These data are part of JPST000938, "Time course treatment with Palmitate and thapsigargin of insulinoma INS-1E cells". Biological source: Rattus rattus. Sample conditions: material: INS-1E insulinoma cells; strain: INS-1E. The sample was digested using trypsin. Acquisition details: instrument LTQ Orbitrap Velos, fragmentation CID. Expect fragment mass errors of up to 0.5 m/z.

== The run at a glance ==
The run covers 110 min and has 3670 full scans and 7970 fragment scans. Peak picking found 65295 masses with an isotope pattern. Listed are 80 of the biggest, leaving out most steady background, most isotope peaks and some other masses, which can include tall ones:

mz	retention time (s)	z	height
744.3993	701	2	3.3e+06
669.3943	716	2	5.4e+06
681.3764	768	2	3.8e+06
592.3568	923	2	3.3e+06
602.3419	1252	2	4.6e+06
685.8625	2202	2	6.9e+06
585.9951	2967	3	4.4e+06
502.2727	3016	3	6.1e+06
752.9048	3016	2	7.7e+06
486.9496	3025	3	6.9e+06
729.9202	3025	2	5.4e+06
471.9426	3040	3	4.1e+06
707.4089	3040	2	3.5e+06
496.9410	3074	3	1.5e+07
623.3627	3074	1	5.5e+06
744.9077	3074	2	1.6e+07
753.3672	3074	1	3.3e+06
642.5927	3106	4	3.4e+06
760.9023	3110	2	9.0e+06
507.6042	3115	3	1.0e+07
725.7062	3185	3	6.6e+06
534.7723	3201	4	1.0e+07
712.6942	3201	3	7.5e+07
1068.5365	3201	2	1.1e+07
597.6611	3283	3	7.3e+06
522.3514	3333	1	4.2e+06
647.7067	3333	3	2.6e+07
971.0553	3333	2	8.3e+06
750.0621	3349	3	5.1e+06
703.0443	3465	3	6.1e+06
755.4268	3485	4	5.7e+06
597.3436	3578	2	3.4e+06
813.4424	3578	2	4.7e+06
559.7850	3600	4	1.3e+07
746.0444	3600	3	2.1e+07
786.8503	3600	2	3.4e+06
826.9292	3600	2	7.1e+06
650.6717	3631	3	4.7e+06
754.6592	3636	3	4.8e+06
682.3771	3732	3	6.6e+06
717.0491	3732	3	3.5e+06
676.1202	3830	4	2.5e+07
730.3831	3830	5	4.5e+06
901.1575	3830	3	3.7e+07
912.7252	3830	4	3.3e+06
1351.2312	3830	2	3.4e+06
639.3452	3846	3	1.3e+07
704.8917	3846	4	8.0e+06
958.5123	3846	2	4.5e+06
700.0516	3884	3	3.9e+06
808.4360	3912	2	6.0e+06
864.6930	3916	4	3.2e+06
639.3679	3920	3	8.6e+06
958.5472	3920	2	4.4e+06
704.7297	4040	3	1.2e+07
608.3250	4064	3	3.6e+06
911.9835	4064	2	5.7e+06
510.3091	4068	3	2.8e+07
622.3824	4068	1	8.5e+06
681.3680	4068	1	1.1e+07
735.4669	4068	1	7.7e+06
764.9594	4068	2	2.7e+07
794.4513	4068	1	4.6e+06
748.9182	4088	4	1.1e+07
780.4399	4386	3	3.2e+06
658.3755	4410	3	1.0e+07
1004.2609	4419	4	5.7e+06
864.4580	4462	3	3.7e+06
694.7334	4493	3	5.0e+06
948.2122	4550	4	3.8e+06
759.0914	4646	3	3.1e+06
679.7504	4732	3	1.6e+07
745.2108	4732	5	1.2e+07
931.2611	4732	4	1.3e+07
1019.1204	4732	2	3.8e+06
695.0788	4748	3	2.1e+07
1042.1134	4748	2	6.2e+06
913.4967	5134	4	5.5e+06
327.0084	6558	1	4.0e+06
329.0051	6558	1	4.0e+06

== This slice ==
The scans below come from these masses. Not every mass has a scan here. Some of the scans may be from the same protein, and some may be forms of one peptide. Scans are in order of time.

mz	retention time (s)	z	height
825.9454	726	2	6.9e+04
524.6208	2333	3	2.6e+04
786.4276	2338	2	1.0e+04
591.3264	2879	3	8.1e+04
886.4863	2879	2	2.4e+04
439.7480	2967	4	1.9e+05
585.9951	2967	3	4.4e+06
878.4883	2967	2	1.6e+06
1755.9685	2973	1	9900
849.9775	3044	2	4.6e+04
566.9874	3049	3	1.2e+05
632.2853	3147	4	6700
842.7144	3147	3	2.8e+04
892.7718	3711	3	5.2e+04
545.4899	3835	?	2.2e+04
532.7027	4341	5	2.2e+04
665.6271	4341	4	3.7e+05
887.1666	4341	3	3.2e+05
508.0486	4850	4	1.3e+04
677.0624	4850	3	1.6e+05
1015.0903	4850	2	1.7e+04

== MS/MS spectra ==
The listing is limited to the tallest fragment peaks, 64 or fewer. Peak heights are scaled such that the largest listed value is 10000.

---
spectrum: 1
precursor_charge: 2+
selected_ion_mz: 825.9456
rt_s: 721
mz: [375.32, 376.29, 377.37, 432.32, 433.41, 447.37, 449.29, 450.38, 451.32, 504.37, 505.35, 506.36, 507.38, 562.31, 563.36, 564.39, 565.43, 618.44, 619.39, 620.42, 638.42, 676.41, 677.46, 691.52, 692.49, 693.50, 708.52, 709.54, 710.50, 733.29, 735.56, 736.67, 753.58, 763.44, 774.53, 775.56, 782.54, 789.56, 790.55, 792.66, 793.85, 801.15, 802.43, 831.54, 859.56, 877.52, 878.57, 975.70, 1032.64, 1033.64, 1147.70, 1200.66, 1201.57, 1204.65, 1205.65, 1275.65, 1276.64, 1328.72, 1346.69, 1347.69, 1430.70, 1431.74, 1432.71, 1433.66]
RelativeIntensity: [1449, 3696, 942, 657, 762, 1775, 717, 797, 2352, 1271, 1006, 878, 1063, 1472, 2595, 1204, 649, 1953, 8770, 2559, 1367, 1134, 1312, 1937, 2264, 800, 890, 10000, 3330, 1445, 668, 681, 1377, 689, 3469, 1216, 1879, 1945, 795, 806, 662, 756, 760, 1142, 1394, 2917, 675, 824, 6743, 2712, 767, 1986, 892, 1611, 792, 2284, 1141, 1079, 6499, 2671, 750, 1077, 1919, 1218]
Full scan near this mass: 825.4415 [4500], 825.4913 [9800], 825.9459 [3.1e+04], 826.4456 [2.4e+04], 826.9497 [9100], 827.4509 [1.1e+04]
Peak identities: 451.32 y1 +K[+304.2054], 677.46 y3 +PE, 774.53 y4 +P, 831.54 y5 +G, 975.70 y7 +GS, 1032.64 y8 +G, 1147.70 y9 +D, 1204.65 y10 +G, 1275.65 y11 +A, 638.42 y11++, 376.29 b1 +[+304.2054]-A, 447.37 b2 +A, 504.37 b3 +G, 619.39 b4 +D, 676.41 b5 +G, 733.29 b6 +G, 877.52 b8 +SG, 1200.66 b11 +PPE, 433.41 y1-H2O, 562.31 y2-H2O, 563.36 y2-NH3, 802.43 b7-H2O, 859.56 b8-H2O, 377.37 b1 13C, 564.39 y2-NH3 13C, 620.42 b4 13C, 775.56 y4 13C, 878.57 b8 13C, 1033.64 y8 13C, 1201.57 b11 13C, 1205.65 y10 13C, 1276.64 y11 13C
Best hit: [+304.2054]-AAGDGGSGPPEK[+304.2054]
Confidence: 99%

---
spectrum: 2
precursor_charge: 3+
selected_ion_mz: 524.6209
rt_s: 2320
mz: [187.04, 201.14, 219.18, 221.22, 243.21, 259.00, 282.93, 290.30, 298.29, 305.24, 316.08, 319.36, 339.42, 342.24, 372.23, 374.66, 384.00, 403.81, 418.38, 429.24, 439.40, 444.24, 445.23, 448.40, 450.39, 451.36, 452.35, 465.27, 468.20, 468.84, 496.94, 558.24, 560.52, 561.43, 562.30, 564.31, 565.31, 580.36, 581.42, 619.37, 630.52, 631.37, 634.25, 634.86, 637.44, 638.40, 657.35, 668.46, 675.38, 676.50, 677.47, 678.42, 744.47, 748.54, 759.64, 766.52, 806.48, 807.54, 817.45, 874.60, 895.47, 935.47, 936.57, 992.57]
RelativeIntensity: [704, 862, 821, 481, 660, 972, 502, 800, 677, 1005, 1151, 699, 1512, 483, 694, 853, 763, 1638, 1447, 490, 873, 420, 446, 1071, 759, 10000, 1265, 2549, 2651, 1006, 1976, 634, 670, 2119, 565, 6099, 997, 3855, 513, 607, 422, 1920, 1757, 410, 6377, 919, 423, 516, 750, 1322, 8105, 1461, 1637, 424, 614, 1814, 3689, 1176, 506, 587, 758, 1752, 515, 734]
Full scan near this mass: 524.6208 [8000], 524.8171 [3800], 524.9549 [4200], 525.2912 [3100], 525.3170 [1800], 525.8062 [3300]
Peak identities: 451.36 y1 +K[+304.2054], 580.36 y2 +E, 637.44 y3 +G, 319.36 y3++, 766.52 y4 +E, 895.47 y5 +E, 448.40 y5++, 465.27 b1 +[+304.2054]-C[+57.0215], 564.31 b2 +V, 677.47 b3 +L, 339.42 b3++, 806.48 b4 +E, 403.81 b4++, 935.47 b5 +E, 468.20 b5++, 992.57 b6 +G, 496.94 b6++, 561.43 b7++ +E, 619.37 y3-H2O, 439.40 y5-H2O++, 452.35 y1 13C, 565.31 b2 13C, 581.42 y2 13C, 638.40 y3 13C, 678.42 b3 13C, 807.54 b4 13C, 936.57 b5 13C
Best hit: [+304.2054]-C[+57.0215]VLEEGEK[+304.2054]
Confidence: 99%

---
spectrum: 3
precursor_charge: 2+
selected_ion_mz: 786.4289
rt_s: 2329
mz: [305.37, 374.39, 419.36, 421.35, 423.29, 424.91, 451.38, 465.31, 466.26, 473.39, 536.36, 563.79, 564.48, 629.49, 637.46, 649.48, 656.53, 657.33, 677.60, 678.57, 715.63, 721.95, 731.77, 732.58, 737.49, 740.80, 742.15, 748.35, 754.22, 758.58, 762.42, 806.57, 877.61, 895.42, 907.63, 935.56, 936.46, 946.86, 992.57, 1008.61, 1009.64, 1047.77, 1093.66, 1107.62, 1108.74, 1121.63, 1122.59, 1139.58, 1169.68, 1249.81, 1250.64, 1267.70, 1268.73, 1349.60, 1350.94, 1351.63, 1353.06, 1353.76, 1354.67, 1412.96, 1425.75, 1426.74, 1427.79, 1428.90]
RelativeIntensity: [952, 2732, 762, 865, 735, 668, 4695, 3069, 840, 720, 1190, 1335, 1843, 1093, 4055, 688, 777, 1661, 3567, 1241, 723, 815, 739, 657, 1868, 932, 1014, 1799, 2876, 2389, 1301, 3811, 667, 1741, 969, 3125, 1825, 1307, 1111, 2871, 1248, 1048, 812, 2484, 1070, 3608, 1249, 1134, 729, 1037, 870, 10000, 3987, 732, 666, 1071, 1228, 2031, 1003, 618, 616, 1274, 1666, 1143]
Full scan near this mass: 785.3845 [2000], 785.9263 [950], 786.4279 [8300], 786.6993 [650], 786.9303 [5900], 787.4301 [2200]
Same neutral mass as scan 2, in a different charge state and at about the same time. The peaks in common include scan 2's b2, b3, b4, b5, b6, y1, y3 and y5.
Peak identities: 451.38 y1 +K[+304.2054], 637.46 y3 +GE, 895.42 y5 +EE, 1008.61 y6 +L, 1107.62 y7 +V, 465.31 b1 +[+304.2054]-C[+57.0215], 564.48 b2 +V, 677.60 b3 +L, 806.57 b4 +E, 935.56 b5 +E, 992.57 b6 +G, 1121.63 b7 +E, 877.61 y5-H2O, 536.36 a2, 649.48 a3, 1093.66 a7, 466.26 b1 13C, 678.57 b3 13C, 936.46 b5 13C, 1009.64 y6 13C, 1108.74 y7 13C, 1122.59 b7 13C
Best hit: [+304.2054]-C[+57.0215]VLEEGEK[+304.2054]
Confidence: 99%

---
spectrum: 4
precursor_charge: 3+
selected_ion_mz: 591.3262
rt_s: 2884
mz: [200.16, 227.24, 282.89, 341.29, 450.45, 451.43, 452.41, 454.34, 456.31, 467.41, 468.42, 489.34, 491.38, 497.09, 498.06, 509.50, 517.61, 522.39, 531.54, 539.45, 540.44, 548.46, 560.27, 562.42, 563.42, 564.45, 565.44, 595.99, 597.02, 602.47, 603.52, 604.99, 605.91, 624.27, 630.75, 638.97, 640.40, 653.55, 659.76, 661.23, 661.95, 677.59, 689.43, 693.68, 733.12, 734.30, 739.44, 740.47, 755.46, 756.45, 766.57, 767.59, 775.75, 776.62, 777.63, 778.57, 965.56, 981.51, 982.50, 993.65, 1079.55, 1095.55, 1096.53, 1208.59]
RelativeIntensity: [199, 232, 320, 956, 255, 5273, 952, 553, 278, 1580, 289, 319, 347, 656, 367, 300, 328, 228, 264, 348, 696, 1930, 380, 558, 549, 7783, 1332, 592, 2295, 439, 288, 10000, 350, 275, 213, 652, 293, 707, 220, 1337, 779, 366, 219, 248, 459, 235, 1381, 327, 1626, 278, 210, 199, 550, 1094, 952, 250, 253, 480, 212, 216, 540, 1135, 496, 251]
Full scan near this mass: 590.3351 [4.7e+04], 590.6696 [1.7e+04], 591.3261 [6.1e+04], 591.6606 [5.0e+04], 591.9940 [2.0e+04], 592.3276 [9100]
Peak identities: 451.43 y1 +K[+304.2054], 564.45 y2 +I, 677.59 y3 +I, 509.50 y6++ +PEN, 640.40 b3 +[+304.2054]-M[+31.9898]AT, 755.46 b4 +D, 981.51 b6 +PE, 491.38 b6++, 1095.55 b7 +N, 548.46 b7++, 1208.59 b8 +I, 604.99 b8++, 661.23 b9++ +I, 452.41 y1 13C, 565.44 y2 13C, 756.45 b4 13C, 982.50 b6 13C, 1096.53 b7 13C
Best hit: [+304.2054]-M[+31.9898]ATDPENIIK[+304.2054]
Confidence: 90%

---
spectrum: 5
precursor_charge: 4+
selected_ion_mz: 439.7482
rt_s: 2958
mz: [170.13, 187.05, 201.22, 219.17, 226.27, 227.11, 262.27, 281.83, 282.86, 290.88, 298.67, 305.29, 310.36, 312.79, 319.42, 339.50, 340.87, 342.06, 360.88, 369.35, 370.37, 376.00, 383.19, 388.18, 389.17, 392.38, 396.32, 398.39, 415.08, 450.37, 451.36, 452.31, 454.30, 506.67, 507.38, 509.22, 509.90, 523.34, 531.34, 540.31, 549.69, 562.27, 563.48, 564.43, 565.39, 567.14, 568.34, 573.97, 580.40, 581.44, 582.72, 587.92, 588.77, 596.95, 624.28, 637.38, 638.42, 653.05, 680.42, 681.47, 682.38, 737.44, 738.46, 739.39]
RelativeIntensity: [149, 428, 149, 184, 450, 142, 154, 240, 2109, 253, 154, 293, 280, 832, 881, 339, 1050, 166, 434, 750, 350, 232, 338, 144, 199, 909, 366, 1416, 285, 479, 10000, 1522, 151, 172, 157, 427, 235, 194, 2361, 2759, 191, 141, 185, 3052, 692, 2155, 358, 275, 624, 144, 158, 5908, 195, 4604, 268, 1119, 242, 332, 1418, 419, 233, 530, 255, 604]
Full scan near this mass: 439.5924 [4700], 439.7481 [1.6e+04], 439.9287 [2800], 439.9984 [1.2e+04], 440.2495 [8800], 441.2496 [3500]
Against scan 4, the neutral mass is about 15.99 Da lighter. Shared peaks include scan 4's y1 and y2. Moved by the same mass, divided by the ion's charge: scan 4's b3 to 624.28, b4 to 739.39, b7++ to 540.31, b8++ to 596.95.
Peak identities: 451.36 y1 +K[+304.2054], 564.43 y2 +I, 282.86 y2++, 567.14 y7++, 653.05 y9++ +AT, 624.28 b3 +[+304.2054]-M[+15.9949]AT, 312.79 b3++, 739.39 b4 +D, 540.31 b7++ +PEN, 596.95 b8++ +I, 531.34 b7-H2O++, 587.92 b8-H2O++, 565.39 y2 13C
Best hit: [+304.2054]-M[+15.9949]ATDPENIIK[+304.2054]
Confidence: 99%

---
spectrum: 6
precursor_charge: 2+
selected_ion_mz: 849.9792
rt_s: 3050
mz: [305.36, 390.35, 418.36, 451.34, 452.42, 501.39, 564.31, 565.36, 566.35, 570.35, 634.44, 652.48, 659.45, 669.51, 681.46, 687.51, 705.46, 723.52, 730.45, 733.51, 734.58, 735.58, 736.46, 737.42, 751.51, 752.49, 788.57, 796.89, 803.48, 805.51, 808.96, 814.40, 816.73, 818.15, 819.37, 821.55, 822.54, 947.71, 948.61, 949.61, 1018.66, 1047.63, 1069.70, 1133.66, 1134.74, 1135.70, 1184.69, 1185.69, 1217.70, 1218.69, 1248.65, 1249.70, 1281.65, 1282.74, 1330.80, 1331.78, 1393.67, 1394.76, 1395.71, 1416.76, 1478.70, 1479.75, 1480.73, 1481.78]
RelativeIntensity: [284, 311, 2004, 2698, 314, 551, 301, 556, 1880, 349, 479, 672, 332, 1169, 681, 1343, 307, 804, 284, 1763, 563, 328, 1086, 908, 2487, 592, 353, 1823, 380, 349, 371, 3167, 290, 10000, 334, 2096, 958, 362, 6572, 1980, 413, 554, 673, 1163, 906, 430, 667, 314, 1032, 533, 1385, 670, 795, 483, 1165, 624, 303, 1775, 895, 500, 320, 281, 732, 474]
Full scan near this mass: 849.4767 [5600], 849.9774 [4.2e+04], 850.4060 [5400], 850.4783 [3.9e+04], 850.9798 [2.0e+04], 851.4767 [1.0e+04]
Peak identities: 451.34 y1 +K[+304.2054], 566.35 y2 +D, 681.46 y3 +D, 948.61 y6 +PAV, 1047.63 y7 +V, 1281.65 y9 +M[+15.9949]S, 418.36 b1 +[+304.2054]-I, 565.36 b2 +M[+15.9949], 652.48 b3 +S, 751.51 b4 +V, 1018.66 b7 +PAV, 1133.66 b8 +D, 1248.65 b9 +D, 634.44 b3-H2O, 733.51 b4-H2O, 390.35 a1, 723.52 a4, 452.42 y1 13C, 734.58 b4-H2O 13C, 752.49 b4 13C, 949.61 y6 13C, 1249.70 b9 13C, 1282.74 y9 13C
Best hit: [+304.2054]-IM[+15.9949]SVPAVDDK[+304.2054]
Confidence: 98%

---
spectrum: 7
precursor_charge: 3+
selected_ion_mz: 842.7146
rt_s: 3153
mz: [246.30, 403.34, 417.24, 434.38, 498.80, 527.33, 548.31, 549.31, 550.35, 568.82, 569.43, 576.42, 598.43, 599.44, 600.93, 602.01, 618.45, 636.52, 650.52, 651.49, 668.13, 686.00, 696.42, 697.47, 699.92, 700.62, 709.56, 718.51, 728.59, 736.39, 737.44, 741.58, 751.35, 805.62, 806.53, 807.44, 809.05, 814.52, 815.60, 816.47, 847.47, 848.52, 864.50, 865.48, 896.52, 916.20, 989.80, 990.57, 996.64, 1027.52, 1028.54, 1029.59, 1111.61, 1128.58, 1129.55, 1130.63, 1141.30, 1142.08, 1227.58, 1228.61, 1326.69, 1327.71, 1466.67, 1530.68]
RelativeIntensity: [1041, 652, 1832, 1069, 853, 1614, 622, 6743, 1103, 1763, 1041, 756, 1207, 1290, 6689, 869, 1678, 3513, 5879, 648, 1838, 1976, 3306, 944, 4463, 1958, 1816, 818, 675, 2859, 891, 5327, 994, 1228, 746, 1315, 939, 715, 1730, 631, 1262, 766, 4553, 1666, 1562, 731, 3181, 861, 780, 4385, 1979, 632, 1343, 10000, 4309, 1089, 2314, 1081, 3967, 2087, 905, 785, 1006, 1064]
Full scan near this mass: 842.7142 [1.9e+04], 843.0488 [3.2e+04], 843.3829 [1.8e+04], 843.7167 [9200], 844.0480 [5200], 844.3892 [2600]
Peak identities: 246.30 y2 +AR, 576.42 y5 +NTD, 736.39 y6 +C[+57.0215], 864.50 y7 +Q, 1027.52 y8 +Y, 1128.58 y9 +T, 1227.58 y10 +V, 1326.69 y11 +V, 1530.68 y13 +GM[+15.9949], 847.47 y14++ +Y, 916.20 y15++ +H, 989.80 y16++ +F, 434.38 b1 +[+304.2054]-E, 549.31 b2 +D, 696.42 b3 +F, 417.24 b4++ +H, 996.64 b5 +Y, 498.80 b5++, 527.33 b6++ +G, 600.93 b7++ +M[+15.9949], 650.52 b8++ +V, 699.92 b9++ +V, 1141.30 b16++, 728.59 y12-H2O++, 741.58 b10-H2O++, 550.35 b2 13C, 697.47 b3 13C, 865.48 y7 13C, 1028.54 y8 13C, 1129.55 y9 13C, 1228.61 y10 13C, 1327.71 y11 13C
Best hit: [+304.2054]-EDFHYGM[+15.9949]VVTYQC[+57.0215]NTDAR
Confidence: 99%

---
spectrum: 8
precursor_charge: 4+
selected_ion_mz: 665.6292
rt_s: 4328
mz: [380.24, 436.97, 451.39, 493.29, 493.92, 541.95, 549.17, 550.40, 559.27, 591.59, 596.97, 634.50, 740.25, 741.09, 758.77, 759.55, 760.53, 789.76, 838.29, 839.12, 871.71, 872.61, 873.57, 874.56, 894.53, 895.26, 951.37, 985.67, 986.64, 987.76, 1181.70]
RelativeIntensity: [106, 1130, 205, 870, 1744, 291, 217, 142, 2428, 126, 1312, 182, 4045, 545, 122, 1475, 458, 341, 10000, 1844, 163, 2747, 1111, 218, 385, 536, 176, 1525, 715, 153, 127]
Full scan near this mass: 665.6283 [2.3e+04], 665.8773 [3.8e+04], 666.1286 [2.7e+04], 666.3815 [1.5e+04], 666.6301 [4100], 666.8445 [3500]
Peak identities: 451.39 y1 +K[+304.2054], 740.25 y10++, 789.76 y11++ +V, 838.29 y12++ +P, 559.27 y12+++, 894.53 y13++ +I, 596.97 y13+++, 759.55 b4, 872.61 b5 +I, 436.97 b5++, 985.67 b6 +I, 541.95 b7++ +P, 760.53 b4 13C, 873.57 b5 13C, 986.64 b6 13C
Best hit: [+304.2054]-EDPLIIPVPASENPFREK[+304.2054]
Confidence: 90%

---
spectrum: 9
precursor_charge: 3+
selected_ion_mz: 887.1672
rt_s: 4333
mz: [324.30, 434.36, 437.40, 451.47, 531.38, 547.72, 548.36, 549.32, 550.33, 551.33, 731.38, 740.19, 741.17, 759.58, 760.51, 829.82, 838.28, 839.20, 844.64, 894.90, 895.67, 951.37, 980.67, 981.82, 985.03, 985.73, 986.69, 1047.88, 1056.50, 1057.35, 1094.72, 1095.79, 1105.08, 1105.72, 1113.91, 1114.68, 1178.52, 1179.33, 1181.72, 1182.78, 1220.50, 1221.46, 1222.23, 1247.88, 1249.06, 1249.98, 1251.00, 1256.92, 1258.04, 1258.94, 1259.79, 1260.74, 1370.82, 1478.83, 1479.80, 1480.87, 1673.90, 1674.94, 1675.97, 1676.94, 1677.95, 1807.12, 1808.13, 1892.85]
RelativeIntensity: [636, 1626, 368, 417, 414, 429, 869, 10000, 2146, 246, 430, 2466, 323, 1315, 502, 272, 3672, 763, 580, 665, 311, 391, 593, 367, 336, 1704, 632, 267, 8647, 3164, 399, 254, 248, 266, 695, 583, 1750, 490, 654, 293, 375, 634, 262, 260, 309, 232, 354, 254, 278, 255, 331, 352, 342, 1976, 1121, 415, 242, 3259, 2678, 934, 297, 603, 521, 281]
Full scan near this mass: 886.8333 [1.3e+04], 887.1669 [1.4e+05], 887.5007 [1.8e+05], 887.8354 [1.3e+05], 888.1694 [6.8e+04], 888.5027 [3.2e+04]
Same neutral mass as scan 8, in a different charge state and at about the same time. The peaks in common include scan 8's b4, b6, y1, y10++ and y12++.
Peak identities: 451.47 y1 +K[+304.2054], 980.67 y5, 1094.72 y6 +N, 1478.83 y10, 740.19 y10++, 1674.94 y12 +PV, 838.28 y12++, 951.37 y14++ +II, 1056.50 y16++ +PL, 1113.91 y17++ +D, 434.36 b1 +[+304.2054]-E, 549.32 b2 +D, 759.58 b4 +PL, 985.73 b6 +II, 1181.72 b8 +PV, 531.38 b2-H2O, 550.33 b2 13C, 760.51 b4 13C, 981.82 y5 13C, 986.69 b6 13C, 1095.79 y6 13C, 1182.78 b8 13C, 1479.80 y10 13C, 1675.97 y12 13C
Best hit: [+304.2054]-EDPLIIPVPASENPFREK[+304.2054]
Confidence: 99%

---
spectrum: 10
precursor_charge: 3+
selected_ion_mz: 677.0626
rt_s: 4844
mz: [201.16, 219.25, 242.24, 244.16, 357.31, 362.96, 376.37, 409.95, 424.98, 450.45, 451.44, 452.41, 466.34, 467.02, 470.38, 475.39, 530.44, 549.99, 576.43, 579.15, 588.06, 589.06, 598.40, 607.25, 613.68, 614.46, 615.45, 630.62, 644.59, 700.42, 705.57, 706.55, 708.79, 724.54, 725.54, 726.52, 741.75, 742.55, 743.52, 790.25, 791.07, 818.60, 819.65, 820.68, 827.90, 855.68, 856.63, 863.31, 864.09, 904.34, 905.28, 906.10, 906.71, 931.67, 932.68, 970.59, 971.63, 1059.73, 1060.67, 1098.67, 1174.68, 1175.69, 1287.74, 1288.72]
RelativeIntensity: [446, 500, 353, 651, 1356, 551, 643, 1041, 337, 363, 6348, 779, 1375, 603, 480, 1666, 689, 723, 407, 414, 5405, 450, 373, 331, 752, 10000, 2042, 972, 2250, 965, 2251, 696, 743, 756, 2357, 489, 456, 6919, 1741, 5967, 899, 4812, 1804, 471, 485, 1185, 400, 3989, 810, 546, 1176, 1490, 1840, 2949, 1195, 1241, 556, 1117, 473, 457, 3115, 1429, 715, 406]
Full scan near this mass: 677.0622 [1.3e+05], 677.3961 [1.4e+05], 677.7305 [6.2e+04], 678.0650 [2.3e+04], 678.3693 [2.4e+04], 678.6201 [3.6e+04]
Peak identities: 451.44 y1 +K[+304.2054], 614.46 y2 +Y, 742.55 y3 +Q, 855.68 y4 +I, 970.59 y5 +D, 1098.67 y6 +Q, 549.99 y6++, 376.37 b1 +[+304.2054]-A, 475.39 b2 +V, 576.43 b3 +T, 705.57 b4 +E, 818.60 b5 +I, 409.95 b5++, 931.67 b6 +L, 466.34 b6++, 1059.73 b7 +Q, 530.44 b7++, 1174.68 b8 +D, 588.06 b8++, 1287.74 b9 +I, 644.59 b9++, 790.25 b11++ +QY, 724.54 y3-H2O, 725.54 y3-NH3, 452.41 y1 13C, 615.45 y2 13C, 706.55 b4 13C, 726.52 y3-NH3 13C, 743.52 y3 13C, 819.65 b5 13C, 856.63 y4 13C, 932.68 b6 13C, 971.63 y5 13C, 1060.67 b7 13C, 1175.69 b8 13C, 1288.72 b9 13C
Best hit: [+304.2054]-AVTEILQDIQYK[+304.2054]
Confidence: 99%

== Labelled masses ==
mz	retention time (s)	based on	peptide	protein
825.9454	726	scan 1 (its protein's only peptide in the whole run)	[+304.2054]-AAGDGGSGPPEK[+304.2054]	Rnf40 (rests on one peptide)
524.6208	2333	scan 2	[+304.2054]-C[+57.0215]VLEEGEK[+304.2054]	Crybg3
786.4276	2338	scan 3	[+304.2054]-C[+57.0215]VLEEGEK[+304.2054]	Crybg3
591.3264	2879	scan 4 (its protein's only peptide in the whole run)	[+304.2054]-M[+31.9898]ATDPENIIK[+304.2054]	Syp (rests on one peptide)
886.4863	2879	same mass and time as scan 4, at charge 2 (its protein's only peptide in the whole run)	[+304.2054]-M[+31.9898]ATDPENIIK[+304.2054]	Syp (rests on one peptide)
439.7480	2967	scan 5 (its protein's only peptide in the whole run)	[+304.2054]-M[+15.9949]ATDPENIIK[+304.2054]	Syp (rests on one peptide)
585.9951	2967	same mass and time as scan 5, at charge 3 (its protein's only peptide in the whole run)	[+304.2054]-M[+15.9949]ATDPENIIK[+304.2054]	Syp (rests on one peptide)
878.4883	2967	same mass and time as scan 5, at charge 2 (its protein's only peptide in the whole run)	[+304.2054]-M[+15.9949]ATDPENIIK[+304.2054]	Syp (rests on one peptide)
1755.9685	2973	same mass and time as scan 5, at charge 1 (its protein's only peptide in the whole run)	[+304.2054]-M[+15.9949]ATDPENIIK[+304.2054]	Syp (rests on one peptide)
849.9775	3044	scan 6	[+304.2054]-IM[+15.9949]SVPAVDDK[+304.2054]	Crybg3
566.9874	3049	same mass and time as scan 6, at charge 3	[+304.2054]-IM[+15.9949]SVPAVDDK[+304.2054]	Crybg3
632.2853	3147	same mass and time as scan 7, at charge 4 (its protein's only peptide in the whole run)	[+304.2054]-EDFHYGM[+15.9949]VVTYQC[+57.0215]NTDAR	Cr1l (rests on one peptide)
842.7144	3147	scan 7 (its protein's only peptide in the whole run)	[+304.2054]-EDFHYGM[+15.9949]VVTYQC[+57.0215]NTDAR	Cr1l (rests on one peptide)
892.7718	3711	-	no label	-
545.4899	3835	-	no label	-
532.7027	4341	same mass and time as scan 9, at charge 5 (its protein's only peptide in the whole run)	[+304.2054]-EDPLIIPVPASENPFREK[+304.2054]	Gng4 (rests on one peptide)
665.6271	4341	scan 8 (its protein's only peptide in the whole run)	[+304.2054]-EDPLIIPVPASENPFREK[+304.2054]	Gng4 (rests on one peptide)
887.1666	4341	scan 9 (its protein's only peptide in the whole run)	[+304.2054]-EDPLIIPVPASENPFREK[+304.2054]	Gng4 (rests on one peptide)
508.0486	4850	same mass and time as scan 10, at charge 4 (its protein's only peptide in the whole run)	[+304.2054]-AVTEILQDIQYK[+304.2054]	Ca8 (rests on one peptide)
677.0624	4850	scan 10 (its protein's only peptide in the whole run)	[+304.2054]-AVTEILQDIQYK[+304.2054]	Ca8 (rests on one peptide)
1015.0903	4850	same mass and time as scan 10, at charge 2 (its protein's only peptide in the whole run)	[+304.2054]-AVTEILQDIQYK[+304.2054]	Ca8 (rests on one peptide)

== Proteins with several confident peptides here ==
- Scans 2, 3 and 6: 2 peptides of Crystallin beta-gamma domain containing 3 (Crybg3, M0RDY6, Rattus norvegicus). These scans cover residues 1941-1950 and 2331-2338 of its 2952 residues.